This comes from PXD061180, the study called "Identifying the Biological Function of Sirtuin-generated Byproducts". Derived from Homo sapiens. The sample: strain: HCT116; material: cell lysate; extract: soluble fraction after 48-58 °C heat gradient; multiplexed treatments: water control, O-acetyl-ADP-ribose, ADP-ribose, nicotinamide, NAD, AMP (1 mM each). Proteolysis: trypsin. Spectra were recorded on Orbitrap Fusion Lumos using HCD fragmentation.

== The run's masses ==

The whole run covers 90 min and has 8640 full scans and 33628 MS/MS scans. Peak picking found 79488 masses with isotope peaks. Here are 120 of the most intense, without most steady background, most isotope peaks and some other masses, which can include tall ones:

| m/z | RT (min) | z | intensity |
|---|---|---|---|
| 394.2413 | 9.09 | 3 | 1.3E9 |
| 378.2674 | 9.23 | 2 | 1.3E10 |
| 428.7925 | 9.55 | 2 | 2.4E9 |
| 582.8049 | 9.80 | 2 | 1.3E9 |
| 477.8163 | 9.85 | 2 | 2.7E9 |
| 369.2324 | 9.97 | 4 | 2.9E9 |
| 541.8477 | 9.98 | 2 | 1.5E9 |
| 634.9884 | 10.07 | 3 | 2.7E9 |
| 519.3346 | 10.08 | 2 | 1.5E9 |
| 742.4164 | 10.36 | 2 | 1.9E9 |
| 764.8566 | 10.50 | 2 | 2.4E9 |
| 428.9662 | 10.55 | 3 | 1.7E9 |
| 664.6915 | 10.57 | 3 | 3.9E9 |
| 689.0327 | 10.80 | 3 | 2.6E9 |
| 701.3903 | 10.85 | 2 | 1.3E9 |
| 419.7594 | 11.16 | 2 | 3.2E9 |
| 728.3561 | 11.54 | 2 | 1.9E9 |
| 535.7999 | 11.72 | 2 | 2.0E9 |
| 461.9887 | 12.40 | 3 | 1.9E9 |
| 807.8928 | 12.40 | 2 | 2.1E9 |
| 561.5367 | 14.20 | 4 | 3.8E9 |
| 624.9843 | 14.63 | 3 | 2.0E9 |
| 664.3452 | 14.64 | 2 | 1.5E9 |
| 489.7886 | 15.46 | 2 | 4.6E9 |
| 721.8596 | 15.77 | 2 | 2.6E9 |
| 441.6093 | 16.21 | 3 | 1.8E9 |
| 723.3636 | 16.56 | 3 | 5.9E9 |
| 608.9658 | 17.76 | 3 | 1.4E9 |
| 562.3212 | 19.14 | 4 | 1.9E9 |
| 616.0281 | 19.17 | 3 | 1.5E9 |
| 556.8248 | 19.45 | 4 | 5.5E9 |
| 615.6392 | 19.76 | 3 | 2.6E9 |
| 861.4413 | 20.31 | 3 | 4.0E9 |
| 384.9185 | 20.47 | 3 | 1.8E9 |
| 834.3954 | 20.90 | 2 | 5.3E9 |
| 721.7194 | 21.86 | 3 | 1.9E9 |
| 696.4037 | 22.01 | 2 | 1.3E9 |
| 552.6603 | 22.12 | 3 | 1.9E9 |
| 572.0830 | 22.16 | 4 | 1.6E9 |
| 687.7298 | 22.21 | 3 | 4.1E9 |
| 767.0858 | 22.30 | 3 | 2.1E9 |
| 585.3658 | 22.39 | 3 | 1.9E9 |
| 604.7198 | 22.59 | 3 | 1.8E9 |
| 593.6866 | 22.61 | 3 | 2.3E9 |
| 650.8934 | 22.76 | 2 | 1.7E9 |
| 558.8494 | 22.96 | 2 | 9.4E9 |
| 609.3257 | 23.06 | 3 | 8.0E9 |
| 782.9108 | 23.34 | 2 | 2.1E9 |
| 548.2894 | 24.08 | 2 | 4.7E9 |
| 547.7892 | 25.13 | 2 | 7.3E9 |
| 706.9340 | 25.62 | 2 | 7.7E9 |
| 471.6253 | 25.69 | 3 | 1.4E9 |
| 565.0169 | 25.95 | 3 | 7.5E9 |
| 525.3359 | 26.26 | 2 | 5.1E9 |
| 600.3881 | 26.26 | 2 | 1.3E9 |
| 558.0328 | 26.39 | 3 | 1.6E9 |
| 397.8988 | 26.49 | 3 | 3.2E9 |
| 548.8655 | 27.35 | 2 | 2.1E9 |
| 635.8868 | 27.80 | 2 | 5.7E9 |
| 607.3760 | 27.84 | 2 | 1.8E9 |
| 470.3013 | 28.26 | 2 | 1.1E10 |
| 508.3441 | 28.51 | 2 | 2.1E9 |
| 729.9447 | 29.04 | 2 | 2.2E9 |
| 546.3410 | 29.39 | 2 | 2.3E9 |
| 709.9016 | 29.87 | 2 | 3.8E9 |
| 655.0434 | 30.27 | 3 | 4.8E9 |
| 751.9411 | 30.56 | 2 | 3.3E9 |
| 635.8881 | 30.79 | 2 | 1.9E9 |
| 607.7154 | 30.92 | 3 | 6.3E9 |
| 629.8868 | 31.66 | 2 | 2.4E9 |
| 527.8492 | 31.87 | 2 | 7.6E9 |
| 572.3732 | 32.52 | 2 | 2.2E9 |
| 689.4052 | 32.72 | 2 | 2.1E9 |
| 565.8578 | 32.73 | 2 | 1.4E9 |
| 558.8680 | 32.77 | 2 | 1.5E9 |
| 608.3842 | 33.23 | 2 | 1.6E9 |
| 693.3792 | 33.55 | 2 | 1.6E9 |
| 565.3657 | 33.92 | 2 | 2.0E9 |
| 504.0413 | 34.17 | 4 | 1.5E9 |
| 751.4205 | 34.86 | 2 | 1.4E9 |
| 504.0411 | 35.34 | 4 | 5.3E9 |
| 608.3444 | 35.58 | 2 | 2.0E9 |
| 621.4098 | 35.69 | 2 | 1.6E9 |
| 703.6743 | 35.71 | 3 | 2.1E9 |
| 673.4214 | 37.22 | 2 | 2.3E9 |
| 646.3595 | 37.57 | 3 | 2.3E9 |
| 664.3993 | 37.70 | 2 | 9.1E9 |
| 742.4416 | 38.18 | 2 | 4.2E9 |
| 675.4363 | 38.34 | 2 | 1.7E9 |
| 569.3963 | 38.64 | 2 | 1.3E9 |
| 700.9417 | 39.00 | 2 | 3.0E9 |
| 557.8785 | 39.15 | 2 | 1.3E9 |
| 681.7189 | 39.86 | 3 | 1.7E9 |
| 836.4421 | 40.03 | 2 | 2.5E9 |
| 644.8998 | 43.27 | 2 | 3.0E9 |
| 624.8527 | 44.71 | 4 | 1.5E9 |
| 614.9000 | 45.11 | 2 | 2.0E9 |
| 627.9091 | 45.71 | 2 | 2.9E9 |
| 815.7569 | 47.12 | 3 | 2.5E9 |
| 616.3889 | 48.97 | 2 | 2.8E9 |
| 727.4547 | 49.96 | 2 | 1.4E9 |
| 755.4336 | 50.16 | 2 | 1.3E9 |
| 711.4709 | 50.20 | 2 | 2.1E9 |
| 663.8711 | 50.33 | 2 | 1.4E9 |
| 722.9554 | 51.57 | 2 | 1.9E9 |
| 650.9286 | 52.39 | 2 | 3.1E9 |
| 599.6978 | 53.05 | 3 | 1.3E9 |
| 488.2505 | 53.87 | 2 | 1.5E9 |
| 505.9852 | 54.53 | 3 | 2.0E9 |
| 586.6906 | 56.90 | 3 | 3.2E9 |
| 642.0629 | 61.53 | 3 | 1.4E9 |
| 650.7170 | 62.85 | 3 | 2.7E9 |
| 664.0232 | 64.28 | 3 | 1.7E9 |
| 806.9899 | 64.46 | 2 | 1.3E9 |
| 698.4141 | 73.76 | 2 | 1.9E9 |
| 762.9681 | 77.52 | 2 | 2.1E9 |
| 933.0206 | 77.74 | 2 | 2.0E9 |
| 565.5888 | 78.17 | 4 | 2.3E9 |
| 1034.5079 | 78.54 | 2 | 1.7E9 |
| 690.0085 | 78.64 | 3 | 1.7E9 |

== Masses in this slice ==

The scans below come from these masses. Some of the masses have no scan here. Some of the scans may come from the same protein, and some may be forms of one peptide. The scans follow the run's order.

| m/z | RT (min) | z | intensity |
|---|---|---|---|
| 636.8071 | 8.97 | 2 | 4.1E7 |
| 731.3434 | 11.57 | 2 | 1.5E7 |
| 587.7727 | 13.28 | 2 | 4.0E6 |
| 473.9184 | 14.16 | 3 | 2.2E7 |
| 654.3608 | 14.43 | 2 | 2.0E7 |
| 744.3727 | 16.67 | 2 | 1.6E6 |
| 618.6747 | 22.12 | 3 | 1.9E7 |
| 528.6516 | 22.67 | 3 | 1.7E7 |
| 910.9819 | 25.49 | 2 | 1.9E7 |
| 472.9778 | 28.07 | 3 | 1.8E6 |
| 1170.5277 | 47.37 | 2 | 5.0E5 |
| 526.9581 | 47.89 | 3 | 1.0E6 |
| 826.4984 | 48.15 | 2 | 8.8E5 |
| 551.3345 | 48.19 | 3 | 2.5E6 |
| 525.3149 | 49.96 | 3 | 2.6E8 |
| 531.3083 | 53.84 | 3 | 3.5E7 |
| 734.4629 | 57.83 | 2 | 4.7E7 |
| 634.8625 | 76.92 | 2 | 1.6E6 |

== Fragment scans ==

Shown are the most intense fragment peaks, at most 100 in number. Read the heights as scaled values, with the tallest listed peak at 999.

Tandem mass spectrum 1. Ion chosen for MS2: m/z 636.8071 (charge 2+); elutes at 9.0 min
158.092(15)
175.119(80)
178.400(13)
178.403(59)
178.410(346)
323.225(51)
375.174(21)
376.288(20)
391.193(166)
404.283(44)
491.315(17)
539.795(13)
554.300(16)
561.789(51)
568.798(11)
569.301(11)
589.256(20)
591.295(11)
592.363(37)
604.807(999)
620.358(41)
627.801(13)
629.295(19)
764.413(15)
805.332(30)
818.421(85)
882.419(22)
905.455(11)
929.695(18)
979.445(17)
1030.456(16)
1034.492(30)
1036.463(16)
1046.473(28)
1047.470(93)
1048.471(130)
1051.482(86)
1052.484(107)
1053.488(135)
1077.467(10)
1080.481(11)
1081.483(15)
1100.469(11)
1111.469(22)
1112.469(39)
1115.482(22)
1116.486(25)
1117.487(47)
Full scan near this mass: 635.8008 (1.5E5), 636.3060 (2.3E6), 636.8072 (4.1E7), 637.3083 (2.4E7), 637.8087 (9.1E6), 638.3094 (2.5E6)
Likeliest peptide: [TMTpro]-VSEM[Oxidation]DSER (prob. 90%)
Protein: Liprin-beta-1 (PPFIBP1, Q86W92)
What each peak is: y1-17 158.092 | y1 175.119 | a1 376.288 | y3 391.193 | b1 404.283 | b2 491.315 | y5-64 589.256 | a3 592.363 | parent-64^2 604.807 | b3 620.358 | parent-18^2 627.801 | y7-64 805.332 | b5-64 818.421 | b5 882.419 | b6-64 905.455 | b7-64 1034.492 | b7-18 1080.481

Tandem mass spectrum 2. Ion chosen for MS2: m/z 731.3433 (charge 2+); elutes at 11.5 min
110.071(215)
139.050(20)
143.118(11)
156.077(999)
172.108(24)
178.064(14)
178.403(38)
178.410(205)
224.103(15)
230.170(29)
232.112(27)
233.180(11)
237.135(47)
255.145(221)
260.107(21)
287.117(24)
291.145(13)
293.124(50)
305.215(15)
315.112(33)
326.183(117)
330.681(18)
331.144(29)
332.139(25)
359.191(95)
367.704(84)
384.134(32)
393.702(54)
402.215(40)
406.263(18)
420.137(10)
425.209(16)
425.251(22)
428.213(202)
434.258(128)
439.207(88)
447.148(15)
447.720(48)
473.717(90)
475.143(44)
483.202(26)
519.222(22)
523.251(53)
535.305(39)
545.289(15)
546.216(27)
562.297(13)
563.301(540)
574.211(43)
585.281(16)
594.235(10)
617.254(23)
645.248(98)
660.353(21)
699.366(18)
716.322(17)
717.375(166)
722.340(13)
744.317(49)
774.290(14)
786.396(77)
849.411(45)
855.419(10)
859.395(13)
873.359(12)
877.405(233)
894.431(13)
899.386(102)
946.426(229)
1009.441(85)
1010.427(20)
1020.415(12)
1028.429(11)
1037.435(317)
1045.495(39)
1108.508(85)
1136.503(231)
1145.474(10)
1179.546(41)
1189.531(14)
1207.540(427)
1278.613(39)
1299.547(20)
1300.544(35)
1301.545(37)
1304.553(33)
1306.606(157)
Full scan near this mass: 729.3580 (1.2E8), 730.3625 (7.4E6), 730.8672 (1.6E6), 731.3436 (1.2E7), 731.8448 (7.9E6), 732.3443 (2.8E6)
Likeliest peptide: [TMTpro]-EEPGC[Carbamidomethyl]C[Carbamidomethyl]VAVH (prob. 99%)
Protein: Protein tyrosine phosphatase type IVA 2 (PTP4A2, Q12974)
What each peak is: Imm-H 110.071 | y1 156.077 | internal-C[Carbamidomethyl]V-28 232.112 | y2-18 237.135 | y2 255.145 | internal-C[Carbamidomethyl]V 260.107 | cleaved tag 305.215 | internal-PGC[Carbamidomethyl] 315.112 | y3 326.183 | internal-C[Carbamidomethyl]VA 331.144 | a1 406.263 | internal-C[Carbamidomethyl]C[Carbamidomethyl]V 420.137 | y4 425.251 | b1 434.258 | internal-PGC[Carbamidomethyl]C[Carbamidomethyl] 475.143 | a2 535.305 | b2-18 545.289 | b2 563.301 | internal-PGC[Carbamidomethyl]C[Carbamidomethyl]V 574.211 | y5 585.281 | internal-PGC[Carbamidomethyl]C[Carbamidomethyl]VA 645.248 | b3 660.353 | b4-18 699.366 | b4 717.375 | parent-18^2 722.340 | a5 849.411 | b5-18 859.395 | b5 877.405 | y8 899.386 | a6 1009.441 | y9-18 1010.427 | y9 1028.429 | b6 1037.435 | a7 1108.508 | b7 1136.503 | a8 1179.546 | b8-18 1189.531 | b8 1207.540 | a9 1278.613 | b9 1306.606

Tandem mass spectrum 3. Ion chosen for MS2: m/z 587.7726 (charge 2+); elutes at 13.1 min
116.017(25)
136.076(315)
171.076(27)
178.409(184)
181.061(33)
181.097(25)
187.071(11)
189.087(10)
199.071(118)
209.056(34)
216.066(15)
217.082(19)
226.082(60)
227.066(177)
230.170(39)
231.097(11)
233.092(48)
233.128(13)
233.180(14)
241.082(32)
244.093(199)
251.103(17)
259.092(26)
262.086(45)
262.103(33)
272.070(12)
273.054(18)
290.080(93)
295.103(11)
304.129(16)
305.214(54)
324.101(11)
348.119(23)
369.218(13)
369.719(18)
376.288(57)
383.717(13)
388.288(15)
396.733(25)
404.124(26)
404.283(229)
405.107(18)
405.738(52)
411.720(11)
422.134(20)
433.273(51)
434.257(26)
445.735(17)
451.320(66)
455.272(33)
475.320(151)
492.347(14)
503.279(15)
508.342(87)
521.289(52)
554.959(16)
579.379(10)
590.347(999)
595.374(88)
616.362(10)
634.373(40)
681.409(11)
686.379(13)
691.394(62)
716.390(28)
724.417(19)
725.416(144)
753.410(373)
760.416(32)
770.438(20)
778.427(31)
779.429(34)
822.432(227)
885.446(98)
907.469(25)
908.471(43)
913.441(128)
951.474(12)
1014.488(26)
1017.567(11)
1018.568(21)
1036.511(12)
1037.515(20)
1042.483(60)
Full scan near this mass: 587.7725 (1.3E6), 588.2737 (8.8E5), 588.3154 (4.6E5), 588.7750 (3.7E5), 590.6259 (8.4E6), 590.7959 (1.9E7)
Likeliest peptide: [TMTpro]-VADYC[Carbamidomethyl]EN (prob. 98%)
Protein: Abl interactor 1 (ABI1, Q8IZP0) (or a close relative)
What each peak is: Imm-Y 136.076 | internal-AD 187.071 | y2-18 244.093 | internal-C[Carbamidomethyl]E-28 262.086 | y2 262.103 | internal-C[Carbamidomethyl]E-18 272.070 | internal-C[Carbamidomethyl]E 290.080 | cleaved tag 305.214 | internal-YC[Carbamidomethyl] 324.101 | a1 376.288 | y3-18 404.124 | b1 404.283 | y3-17 405.107 | y3 422.134 | b2 475.320 | b3 590.347 | a4 725.416 | b4 753.410 | a5 885.446 | b5 913.441 | a6 1014.488 | b6 1042.483

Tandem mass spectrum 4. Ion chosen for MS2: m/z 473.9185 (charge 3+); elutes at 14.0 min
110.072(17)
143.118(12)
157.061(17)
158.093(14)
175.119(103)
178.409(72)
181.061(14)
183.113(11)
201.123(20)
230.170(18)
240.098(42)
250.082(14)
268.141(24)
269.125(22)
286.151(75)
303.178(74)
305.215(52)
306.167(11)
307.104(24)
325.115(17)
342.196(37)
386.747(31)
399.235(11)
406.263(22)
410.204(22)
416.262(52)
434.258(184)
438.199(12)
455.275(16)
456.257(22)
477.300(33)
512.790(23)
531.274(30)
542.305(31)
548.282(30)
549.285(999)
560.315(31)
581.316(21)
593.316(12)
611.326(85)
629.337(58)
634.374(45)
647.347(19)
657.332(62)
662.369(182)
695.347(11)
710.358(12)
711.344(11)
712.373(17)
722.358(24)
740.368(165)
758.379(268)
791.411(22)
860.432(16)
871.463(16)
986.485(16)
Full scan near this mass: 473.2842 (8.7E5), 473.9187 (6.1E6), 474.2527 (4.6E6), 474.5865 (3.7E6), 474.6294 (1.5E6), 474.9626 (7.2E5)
Likeliest peptide: [TMTpro]-EDLES[Dehydrated]SGLQR (prob. 80%); or [TMTpro]-EDLESS[Dehydrated]GLQR (prob. 10%)
Protein: Jupiter microtubule associated homolog 1 (JPT1, Q9UK76)
What each peak is (best match): internal-S[Dehydrated]S 157.061 | y1-17 158.093 | y1 175.119 | y2-17 286.151 | y2 303.178 | cleaved tag 305.215 | y6-18^2 306.167 | y3-17 399.235 | a1 406.263 | y3 416.262 | b1 434.258 | y4-18 455.275 | y4-17 456.257 | b2-18 531.274 | y5-18 542.305 | b2 549.285 | y5 560.315 | y6-18 611.326 | y6 629.337 | a3 634.374 | b3 662.369 | y7-18 740.368 | y7 758.379 | b4 791.411 | b5 860.432 | y8 871.463 | y9 986.485

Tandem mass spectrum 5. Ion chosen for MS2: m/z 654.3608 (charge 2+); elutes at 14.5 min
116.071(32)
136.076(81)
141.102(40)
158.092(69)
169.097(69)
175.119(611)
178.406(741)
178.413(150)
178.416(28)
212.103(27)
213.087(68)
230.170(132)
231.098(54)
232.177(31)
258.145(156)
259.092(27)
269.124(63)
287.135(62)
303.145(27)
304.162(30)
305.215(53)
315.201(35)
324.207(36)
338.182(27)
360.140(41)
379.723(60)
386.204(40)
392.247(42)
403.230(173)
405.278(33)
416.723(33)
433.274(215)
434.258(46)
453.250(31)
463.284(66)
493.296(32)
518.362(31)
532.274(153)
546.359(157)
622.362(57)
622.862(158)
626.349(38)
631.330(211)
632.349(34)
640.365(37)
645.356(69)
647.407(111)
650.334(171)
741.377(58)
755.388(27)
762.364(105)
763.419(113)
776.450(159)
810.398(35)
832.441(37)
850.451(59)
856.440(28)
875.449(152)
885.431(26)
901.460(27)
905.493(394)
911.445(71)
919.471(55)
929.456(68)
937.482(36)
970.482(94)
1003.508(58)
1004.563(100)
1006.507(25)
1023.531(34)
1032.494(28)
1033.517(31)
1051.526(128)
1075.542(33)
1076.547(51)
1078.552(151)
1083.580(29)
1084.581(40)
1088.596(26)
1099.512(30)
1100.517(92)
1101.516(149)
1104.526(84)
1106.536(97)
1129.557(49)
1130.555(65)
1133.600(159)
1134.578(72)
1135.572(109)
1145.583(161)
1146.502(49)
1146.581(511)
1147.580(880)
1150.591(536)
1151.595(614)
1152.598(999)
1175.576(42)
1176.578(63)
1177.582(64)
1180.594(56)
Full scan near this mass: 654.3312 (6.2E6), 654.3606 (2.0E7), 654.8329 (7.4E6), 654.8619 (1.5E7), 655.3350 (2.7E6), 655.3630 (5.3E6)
Likeliest peptide: [TMTpro]-QITEEVER (prob. 99%)
Protein: Mitofusin-2 (MFN2, O95140)
What each peak is: y1-17 158.092 | y1 175.119 | y2-17 287.135 | y2 304.162 | cleaved tag 305.215 | internal-TEE 360.140 | y3-17 386.204 | y3 403.230 | a1 405.278 | b1 433.274 | a2 518.362 | y4 532.274 | b2 546.359 | parent-18^2 645.356 | b3 647.407 | y6 762.364 | b4 776.450 | y7 875.449 | b5 905.493 | b6 1004.563 | b7 1133.600

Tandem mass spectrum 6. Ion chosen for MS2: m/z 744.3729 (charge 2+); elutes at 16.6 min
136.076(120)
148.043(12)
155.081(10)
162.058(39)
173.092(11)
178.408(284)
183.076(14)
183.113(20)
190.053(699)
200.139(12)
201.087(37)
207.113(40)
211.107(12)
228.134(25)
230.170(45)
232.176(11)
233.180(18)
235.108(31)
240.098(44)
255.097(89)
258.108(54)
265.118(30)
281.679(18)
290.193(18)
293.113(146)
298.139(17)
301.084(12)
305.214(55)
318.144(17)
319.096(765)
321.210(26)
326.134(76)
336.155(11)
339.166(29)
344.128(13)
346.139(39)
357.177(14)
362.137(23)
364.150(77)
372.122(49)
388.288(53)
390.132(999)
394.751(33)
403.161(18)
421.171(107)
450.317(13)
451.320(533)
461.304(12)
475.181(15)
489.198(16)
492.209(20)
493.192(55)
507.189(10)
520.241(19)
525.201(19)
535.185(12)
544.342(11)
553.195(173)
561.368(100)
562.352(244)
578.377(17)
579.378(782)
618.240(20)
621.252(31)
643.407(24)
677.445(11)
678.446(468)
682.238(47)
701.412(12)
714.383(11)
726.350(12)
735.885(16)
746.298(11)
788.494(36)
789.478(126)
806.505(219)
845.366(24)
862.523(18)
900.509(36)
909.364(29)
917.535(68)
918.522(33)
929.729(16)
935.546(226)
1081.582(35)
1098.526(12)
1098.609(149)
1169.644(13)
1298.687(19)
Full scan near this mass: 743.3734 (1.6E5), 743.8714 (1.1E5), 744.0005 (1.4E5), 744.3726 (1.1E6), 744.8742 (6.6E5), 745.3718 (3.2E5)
Likeliest peptide: [Acetyl]-M[Oxidation]EAYEQVQK[TMTpro] (prob. 99%)
Protein: Protein FAM32A (FAM32A, Q9Y421)
What each peak is: Imm-Y 136.076 | a1 162.058 | internal-EA-28 173.092 | internal-EA-18 183.076 | b1 190.053 | internal-QV-28 200.139 | internal-EA 201.087 | internal-AY-28 207.113 | internal-QV 228.134 | internal-AY 235.108 | internal-EQ-18 240.098 | b2-64 255.097 | internal-EQ 258.108 | internal-YE-28 265.118 | internal-YE 293.113 | b2-18 301.084 | cleaved tag 305.214 | b2 319.096 | b3-64 326.134 | internal-EQV-18 339.166 | internal-EAY-18 346.139 | internal-EQV 357.177 | a3 362.137 | internal-EAY 364.150 | b3-18 372.122 | b3 390.132 | internal-YEQ-18 403.161 | internal-YEQ 421.171 | y1 451.320 | b4-64 489.198 | internal-AYEQ 492.209 | internal-EAYE 493.192 | internal-YEQV 520.241 | a4 525.201 | b4-18 535.185 | b4 553.195 | y2-18 561.368 | y2-17 562.352 | y2 579.378 | b5-64 618.240 | y3 678.446 | b5 682.238 | b6-64 746.298 | y4-18 788.494 | y4-17 789.478 | y4 806.505 | b7-64 845.366 | b7 909.364 | y5-18 917.535 | y5-17 918.522 | y5 935.546 | y6-17 1081.582 | y6 1098.609 | y7 1169.644 | y8 1298.687

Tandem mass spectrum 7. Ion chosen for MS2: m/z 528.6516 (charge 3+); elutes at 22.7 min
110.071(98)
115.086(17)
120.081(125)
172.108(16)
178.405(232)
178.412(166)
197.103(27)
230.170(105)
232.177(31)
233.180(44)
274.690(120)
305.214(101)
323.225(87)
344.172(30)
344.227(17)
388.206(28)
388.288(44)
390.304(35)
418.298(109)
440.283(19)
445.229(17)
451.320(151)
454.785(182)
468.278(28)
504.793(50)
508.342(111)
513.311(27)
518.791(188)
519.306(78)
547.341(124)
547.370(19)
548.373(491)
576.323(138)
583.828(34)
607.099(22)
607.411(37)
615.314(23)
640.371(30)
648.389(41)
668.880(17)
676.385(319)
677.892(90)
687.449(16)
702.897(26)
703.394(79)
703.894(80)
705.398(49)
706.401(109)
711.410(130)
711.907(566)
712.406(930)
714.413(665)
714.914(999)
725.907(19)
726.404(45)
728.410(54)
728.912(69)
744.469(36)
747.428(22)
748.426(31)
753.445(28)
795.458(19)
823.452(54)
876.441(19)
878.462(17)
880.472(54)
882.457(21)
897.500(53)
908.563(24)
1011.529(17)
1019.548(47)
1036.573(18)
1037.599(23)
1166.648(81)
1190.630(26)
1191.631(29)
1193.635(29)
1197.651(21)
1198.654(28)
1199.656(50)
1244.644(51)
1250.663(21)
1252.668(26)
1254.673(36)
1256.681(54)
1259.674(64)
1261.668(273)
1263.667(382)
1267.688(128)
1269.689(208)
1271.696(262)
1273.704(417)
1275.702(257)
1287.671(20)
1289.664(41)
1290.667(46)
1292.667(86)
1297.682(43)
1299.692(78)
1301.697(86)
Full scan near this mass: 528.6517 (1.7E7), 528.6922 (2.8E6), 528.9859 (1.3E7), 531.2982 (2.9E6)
Likeliest peptide: [TMTpro]-LEEFGRPK[TMTpro] (prob. 99%)
Protein: Guanine nucleotide exchange factor VAV2 (VAV2, P52735)
What each peak is: Imm-F 120.081 | y2^2 274.690 | cleaved tag 305.214 | y3-17^2 344.227 | a1 390.304 | b1 418.298 | y1 451.320 | y5^2 454.785 | b6^2 518.791 | y6^2 519.306 | b2 547.341 | y2 548.373 | y7^2 583.828 | a3 648.389 | b3 676.385 | y3-17 687.449 | y4-17 744.469 | a4 795.458 | b4 823.452 | b5 880.472 | y5 908.563 | b6-17 1019.548 | b6 1036.573 | y6 1037.599 | y7 1166.648

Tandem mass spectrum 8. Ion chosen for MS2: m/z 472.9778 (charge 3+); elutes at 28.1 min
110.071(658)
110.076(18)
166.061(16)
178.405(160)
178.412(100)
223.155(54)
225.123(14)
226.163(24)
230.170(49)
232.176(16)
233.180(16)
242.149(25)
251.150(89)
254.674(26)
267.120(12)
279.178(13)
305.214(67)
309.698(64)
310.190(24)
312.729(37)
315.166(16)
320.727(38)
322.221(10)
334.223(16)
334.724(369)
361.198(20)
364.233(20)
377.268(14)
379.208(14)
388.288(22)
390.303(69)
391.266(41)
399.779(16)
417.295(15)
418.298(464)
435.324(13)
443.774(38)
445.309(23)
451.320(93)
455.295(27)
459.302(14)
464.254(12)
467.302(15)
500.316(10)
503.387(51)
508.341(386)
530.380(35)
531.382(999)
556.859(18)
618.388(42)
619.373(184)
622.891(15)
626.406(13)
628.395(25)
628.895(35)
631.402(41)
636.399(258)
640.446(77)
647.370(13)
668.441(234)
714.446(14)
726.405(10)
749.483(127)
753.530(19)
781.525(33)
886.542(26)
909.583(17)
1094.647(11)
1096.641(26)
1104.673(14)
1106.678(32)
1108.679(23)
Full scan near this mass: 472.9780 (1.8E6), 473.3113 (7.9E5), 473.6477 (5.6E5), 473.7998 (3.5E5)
Likeliest peptide: [TMTpro]-LIHLQGK[TMTpro] (prob. 99%)
Protein: Guanine nucleotide exchange factor VAV2 (VAV2, P52735)
What each peak is: Imm-H 110.071 | internal-IH-28 223.155 | y1^2 226.163 | internal-LQ 242.149 | internal-IH 251.150 | y2^2 254.674 | cleaved tag 305.214 | y3-17^2 310.190 | b3^2 334.724 | internal-IHL 364.233 | internal-HLQ 379.208 | a1 390.303 | b4^2 391.266 | b1 418.298 | y5^2 443.774 | y1 451.320 | b5^2 455.295 | parent-17^3 467.302 | y6^2 500.316 | a2 503.387 | y2 508.341 | b2 531.382 | y3-18 618.388 | y3-17 619.373 | y3 636.399 | a3 640.446 | b3 668.441 | y4 749.483 | a4 753.530 | b4 781.525 | y5 886.542 | b5 909.583

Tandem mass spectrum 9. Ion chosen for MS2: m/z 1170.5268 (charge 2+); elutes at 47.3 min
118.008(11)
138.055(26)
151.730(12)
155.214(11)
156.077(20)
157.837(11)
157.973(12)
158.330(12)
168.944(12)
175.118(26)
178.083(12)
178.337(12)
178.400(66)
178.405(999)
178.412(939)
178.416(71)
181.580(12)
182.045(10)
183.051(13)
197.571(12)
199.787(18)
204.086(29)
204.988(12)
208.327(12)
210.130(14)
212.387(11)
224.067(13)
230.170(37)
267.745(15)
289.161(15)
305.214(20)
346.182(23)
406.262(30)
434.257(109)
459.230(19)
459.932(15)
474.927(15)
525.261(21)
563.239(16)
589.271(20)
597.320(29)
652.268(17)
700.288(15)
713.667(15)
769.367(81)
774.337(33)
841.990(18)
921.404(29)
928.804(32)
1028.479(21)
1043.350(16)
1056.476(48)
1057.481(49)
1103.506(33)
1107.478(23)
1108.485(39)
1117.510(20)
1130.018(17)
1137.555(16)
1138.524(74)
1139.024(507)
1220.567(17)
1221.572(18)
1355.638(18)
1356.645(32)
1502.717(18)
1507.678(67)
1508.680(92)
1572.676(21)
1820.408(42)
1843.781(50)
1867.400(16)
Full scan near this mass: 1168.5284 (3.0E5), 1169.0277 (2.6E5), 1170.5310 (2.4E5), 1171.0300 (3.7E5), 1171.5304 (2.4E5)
Likeliest peptide: [TMTpro]-EYGDTGEIWFGEESM[Oxidation]NR (prob. 90%)
Protein: EEF1A lysine methyltransferase 2 (EEF1AKMT2, Q5JPI9)
What each peak is: y1 175.118 | y2 289.161 | cleaved tag 305.214 | a1 406.262 | b1 434.257 | y4-64 459.230 | b2 597.320 | y5 652.268 | b4 769.367 | y7-64 774.337 | y8-64 921.404 | a7 1028.479 | b7 1056.476 | b7+i 1057.481 | y9-64 1107.478 | parent-64^2 1138.524 | y10-64 1220.567 | y10-64+i 1221.572 | b9 1355.638 | b10 1502.717 | y13-64 1507.678 | y13-64+i 1508.680

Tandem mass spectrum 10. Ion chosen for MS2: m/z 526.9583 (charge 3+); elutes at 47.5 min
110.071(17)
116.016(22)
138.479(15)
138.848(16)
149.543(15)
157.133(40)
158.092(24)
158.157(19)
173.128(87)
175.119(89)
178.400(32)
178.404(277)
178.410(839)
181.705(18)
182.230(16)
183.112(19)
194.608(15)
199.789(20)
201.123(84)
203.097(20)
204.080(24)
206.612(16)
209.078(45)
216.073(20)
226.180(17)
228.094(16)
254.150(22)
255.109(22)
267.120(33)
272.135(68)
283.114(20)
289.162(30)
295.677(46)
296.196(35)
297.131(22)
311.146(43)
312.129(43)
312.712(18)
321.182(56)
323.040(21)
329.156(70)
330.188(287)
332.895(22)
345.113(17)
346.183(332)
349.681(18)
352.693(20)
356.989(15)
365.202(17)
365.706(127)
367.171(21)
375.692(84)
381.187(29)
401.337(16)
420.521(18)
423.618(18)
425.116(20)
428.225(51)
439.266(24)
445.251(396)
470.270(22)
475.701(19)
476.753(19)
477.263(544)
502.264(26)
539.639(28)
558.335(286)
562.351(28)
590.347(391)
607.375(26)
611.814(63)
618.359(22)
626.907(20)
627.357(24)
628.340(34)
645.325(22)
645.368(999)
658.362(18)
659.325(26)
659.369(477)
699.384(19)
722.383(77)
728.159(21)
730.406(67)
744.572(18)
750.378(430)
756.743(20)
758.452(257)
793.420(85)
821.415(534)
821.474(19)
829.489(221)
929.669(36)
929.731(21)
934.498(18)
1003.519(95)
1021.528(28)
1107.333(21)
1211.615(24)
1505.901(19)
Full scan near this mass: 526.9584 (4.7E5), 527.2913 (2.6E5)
Likeliest peptide: [TMTpro]-GDLC[Carbamidomethyl]AISLVGNR (prob. 99%)
Protein: Eukaryotic translation initiation factor 2D (EIF2D, P41214)
What each peak is: y1-17 158.092 | internal-IS-28 173.128 | y1 175.119 | internal-IS-18 183.112 | internal-IS 201.123 | y2-17 272.135 | y2 289.162 | y3-17 329.156 | y3 346.183 | y4-17 428.225 | y4 445.251 | b2 477.263 | y5 558.335 | a3 562.351 | b3 590.347 | y6-18 627.357 | y6-17 628.340 | y6 645.368 | a4 722.383 | b4 750.378 | y7 758.452 | a5 793.420 | b5 821.415 | y8 829.489 | b6 934.498 | b7-18 1003.519 | b7 1021.528

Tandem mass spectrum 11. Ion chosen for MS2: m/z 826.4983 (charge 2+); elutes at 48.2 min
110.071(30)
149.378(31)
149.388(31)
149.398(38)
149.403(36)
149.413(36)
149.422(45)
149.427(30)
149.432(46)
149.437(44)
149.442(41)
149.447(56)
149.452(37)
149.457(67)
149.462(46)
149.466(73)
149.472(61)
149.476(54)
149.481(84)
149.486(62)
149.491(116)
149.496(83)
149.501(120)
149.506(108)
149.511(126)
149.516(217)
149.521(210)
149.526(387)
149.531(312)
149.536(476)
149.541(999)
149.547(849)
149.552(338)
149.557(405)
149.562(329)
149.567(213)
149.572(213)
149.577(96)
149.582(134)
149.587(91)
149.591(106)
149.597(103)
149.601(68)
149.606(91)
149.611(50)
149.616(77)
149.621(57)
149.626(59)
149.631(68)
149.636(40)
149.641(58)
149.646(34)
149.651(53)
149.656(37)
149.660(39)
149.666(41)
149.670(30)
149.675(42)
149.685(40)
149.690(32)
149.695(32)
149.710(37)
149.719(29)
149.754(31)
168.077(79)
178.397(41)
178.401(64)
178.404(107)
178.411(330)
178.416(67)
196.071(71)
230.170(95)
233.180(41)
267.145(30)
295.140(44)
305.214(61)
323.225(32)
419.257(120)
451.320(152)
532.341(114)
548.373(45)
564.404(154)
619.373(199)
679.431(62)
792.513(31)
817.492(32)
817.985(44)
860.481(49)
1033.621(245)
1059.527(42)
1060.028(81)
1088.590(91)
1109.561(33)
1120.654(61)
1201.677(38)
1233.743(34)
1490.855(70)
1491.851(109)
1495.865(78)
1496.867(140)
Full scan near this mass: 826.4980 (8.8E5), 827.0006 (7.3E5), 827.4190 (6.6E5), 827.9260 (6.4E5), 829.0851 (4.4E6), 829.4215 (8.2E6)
Likeliest peptide: [TMTpro]-NLSPGSIDLK[TMTpro] (prob. 85%); or anything else (prob. 15%)
Protein: Guanine nucleotide exchange factor VAV2 (VAV2, P52735)
What each peak is: cleaved tag 305.214 | b1 419.257 | y1 451.320 | b2 532.341 | y2 564.404 | b3 619.373 | y3 679.431 | y4 792.513 | parent-18^2 817.492 | parent-17^2 817.985 | b6 860.481 | y7 1033.621 | b8 1088.590 | y8 1120.654 | b9 1201.677 | y9 1233.743

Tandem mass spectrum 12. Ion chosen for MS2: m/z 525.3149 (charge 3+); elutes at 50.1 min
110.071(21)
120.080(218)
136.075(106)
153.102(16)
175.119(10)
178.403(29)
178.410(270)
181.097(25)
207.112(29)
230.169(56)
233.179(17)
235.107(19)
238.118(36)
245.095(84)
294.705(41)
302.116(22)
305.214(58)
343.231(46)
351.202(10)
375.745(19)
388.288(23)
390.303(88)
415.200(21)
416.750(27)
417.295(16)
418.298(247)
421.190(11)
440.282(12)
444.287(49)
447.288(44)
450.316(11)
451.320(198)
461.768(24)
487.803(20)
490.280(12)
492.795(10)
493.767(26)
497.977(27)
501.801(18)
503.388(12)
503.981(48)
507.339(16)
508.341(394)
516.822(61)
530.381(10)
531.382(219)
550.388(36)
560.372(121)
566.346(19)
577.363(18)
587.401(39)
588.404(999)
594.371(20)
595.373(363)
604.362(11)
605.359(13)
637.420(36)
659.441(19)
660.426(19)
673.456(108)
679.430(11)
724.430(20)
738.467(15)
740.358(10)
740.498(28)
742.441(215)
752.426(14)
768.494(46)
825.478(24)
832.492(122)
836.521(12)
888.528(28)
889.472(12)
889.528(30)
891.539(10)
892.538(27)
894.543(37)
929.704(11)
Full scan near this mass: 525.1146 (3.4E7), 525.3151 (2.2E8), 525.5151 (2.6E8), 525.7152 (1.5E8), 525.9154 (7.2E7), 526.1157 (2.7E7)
Likeliest peptide: [TMTpro]-ILGPM[Oxidation]FSGK[TMTpro] (prob. 99%)
Protein: Thymidine kinase, cytosolic (TK1, P04183)
What each peak is: Imm-F 120.080 | internal-FS-28 207.112 | internal-FS 235.107 | internal-PM[Oxidation] 245.095 | internal-GPM[Oxidation] 302.116 | cleaved tag 305.214 | a1 390.303 | internal-LGPM[Oxidation] 415.200 | b1 418.298 | y1 451.320 | y6-64^2 461.768 | y6^2 493.767 | a2 503.388 | parent-64^3 503.981 | y2 508.341 | b2 531.382 | y3-18 577.363 | b3 588.404 | y3 595.373 | y4-18 724.430 | y4 742.441 | b5-64 768.494 | y5-64 825.478 | b5 832.492 | y5 889.472

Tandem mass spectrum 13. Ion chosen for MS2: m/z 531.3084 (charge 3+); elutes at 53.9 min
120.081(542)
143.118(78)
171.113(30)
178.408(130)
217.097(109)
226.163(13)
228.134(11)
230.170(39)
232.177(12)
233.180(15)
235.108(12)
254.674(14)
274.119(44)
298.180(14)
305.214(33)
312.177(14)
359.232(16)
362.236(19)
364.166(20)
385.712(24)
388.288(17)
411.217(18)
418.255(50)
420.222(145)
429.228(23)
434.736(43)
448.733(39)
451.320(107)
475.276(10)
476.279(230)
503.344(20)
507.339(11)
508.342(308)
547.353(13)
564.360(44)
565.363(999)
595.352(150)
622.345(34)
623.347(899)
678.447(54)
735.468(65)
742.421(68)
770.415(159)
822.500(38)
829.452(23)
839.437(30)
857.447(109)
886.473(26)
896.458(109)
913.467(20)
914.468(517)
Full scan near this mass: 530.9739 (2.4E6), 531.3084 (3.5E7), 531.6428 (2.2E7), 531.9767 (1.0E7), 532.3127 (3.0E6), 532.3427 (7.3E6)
Likeliest peptide: [TMTpro]-GGGFFSGLGGK[TMTpro] (prob. 99%)
Protein: Nuclear pore complex protein Nup214 (NUP214, P35658)
What each peak is: Imm-F 120.081 | internal-GL-28 143.118 | internal-GL 171.113 | internal-FS-18 217.097 | y1^2 226.163 | internal-GLG 228.134 | internal-FS 235.108 | y2^2 254.674 | cleaved tag 305.214 | b1 362.236 | y1 451.320 | b3 476.279 | y2 508.342 | y3-18 547.353 | y3 565.363 | a4 595.352 | b4 623.347 | y4 678.447 | y5 735.468 | a5 742.421 | b5 770.415 | y6 822.500 | a6 829.452 | b6-18 839.437 | b6 857.447 | a7 886.473 | b7-18 896.458 | b7 914.468

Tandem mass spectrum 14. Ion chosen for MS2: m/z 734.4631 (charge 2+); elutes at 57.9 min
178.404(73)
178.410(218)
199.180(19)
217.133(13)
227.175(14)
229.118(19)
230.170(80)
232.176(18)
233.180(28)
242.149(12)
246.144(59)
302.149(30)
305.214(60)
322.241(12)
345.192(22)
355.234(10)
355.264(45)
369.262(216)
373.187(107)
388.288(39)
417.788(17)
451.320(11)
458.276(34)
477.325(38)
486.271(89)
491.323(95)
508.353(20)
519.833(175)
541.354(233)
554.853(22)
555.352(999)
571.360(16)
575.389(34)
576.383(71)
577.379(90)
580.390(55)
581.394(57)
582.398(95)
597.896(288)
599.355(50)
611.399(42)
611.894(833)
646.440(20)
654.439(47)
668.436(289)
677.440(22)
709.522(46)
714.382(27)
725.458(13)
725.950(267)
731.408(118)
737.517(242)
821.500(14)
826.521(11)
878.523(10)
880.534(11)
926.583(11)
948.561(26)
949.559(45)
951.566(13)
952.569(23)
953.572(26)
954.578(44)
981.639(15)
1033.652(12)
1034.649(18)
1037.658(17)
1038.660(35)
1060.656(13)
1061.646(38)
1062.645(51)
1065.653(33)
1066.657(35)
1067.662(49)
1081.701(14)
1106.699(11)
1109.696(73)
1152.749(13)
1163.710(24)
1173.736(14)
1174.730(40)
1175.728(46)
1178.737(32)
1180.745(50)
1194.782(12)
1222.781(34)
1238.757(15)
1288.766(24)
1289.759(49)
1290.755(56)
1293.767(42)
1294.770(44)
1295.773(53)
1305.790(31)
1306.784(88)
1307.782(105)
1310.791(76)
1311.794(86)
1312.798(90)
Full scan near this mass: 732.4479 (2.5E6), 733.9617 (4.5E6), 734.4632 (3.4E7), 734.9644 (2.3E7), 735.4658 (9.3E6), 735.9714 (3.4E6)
Likeliest peptide: [TMTpro]-K[TMTpro]PFGAILN (prob. 95%)
Protein: Thymidine kinase, cytosolic (TK1, P04183)
What each peak is: internal-IL-28 199.180 | internal-IL 227.175 | y2-17 229.118 | internal-GAI 242.149 | y2 246.144 | internal-PFG 302.149 | cleaved tag 305.214 | internal-GAIL 355.234 | internal-PFGA 373.187 | internal-PFGAI 486.271 | b4^2 519.833 | b5^2 555.352 | internal-PFGAIL 599.355 | b6^2 611.894 | b7^2 668.436 | a1 709.522 | y7-17 714.382 | parent-18^2 725.458 | parent-17^2 725.950 | y7 731.408 | b1 737.517 | b3 981.639 | b4 1038.660 | a5 1081.701 | b5 1109.696 | a6 1194.782 | b6 1222.781

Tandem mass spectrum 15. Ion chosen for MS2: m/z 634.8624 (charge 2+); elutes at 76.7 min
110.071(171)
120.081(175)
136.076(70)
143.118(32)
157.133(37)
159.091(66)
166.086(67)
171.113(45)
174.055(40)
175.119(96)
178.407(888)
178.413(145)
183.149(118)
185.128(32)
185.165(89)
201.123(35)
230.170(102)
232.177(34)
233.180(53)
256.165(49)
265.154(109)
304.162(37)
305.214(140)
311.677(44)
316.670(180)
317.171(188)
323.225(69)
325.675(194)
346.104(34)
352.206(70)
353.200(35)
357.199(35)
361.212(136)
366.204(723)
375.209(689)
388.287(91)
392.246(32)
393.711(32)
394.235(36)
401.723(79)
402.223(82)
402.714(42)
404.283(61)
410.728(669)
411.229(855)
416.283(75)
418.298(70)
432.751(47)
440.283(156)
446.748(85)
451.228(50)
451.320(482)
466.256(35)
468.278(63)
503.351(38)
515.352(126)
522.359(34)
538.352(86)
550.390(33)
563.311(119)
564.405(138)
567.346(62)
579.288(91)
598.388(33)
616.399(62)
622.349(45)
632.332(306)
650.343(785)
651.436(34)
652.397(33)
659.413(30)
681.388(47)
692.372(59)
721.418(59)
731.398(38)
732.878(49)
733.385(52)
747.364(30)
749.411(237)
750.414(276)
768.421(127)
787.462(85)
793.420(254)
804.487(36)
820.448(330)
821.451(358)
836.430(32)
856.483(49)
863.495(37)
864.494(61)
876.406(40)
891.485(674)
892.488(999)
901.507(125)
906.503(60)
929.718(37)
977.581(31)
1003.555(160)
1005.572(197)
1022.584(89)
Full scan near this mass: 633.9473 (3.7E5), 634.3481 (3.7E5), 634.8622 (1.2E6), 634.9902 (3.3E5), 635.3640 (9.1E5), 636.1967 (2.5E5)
Likeliest peptide: [TMTpro]-SGNSVAALVF (prob. 75%); or [TMTpro]-SNGSVAALVF (prob. 25%)
Protein: EEF1A lysine methyltransferase 2 (EEF1AKMT2, Q5JPI9), if the peptide is right
What each peak is (best match): Imm-F 120.081 | y1 166.086 | y2 265.154 | cleaved tag 305.214 | b1 392.246 | b3 563.311 | a4 622.349 | b4-18 632.332 | b4 650.343 | a5 721.418 | b5-18 731.398 | b5 749.411 | b6 820.448 | a7 863.495 | b7 891.485

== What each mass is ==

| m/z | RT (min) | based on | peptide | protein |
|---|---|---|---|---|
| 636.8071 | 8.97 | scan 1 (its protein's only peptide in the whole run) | [TMTpro]-VSEM[Oxidation]DSER | PPFIBP1 (rests on one peptide) |
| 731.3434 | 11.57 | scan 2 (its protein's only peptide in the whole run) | [TMTpro]-EEPGC[Carbamidomethyl]C[Carbamidomethyl]VAVH | PTP4A2 (rests on one peptide) |
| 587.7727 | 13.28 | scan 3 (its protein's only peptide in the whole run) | [TMTpro]-VADYC[Carbamidomethyl]EN | ABI1 (or a close relative) (rests on one peptide) |
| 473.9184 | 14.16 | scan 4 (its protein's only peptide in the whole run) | [TMTpro]-EDLES[Dehydrated]SGLQR (site uncertain) | JPT1 (rests on one peptide) |
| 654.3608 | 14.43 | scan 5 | [TMTpro]-QITEEVER | MFN2 |
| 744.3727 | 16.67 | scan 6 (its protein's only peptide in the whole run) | [Acetyl]-M[Oxidation]EAYEQVQK[TMTpro] | FAM32A (rests on one peptide) |
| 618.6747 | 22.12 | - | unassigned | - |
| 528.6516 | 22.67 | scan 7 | [TMTpro]-LEEFGRPK[TMTpro] | VAV2 |
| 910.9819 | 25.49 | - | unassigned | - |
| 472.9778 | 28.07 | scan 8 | [TMTpro]-LIHLQGK[TMTpro] | VAV2 |
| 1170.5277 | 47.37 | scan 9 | [TMTpro]-EYGDTGEIWFGEESM[Oxidation]NR | EEF1AKMT2 |
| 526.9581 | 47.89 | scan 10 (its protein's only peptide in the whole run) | [TMTpro]-GDLC[Carbamidomethyl]AISLVGNR | EIF2D (rests on one peptide) |
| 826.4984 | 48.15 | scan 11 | [TMTpro]-NLSPGSIDLK[TMTpro] | VAV2 |
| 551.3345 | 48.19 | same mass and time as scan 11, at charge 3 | [TMTpro]-NLSPGSIDLK[TMTpro] | VAV2 |
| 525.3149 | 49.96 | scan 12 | [TMTpro]-ILGPM[Oxidation]FSGK[TMTpro] | TK1 |
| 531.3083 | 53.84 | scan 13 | [TMTpro]-GGGFFSGLGGK[TMTpro] | NUP214 |
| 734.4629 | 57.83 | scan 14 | [TMTpro]-K[TMTpro]PFGAILN | TK1 |
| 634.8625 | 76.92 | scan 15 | [TMTpro]-SGNSVAALVF (uncertain) | EEF1AKMT2, if the peptide is right |

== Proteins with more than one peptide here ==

- Scans 7, 8 and 11: 3 peptides of Guanine nucleotide exchange factor VAV2 (VAV2, P52735). These scans cover residues 49-58, 400-407 and 481-487 of its 878 residues.
- Scans 12 and 14: 2 peptides of Thymidine kinase, cytosolic (TK1, P04183). These scans cover residues 24-32 and 131-138 of its 234 residues.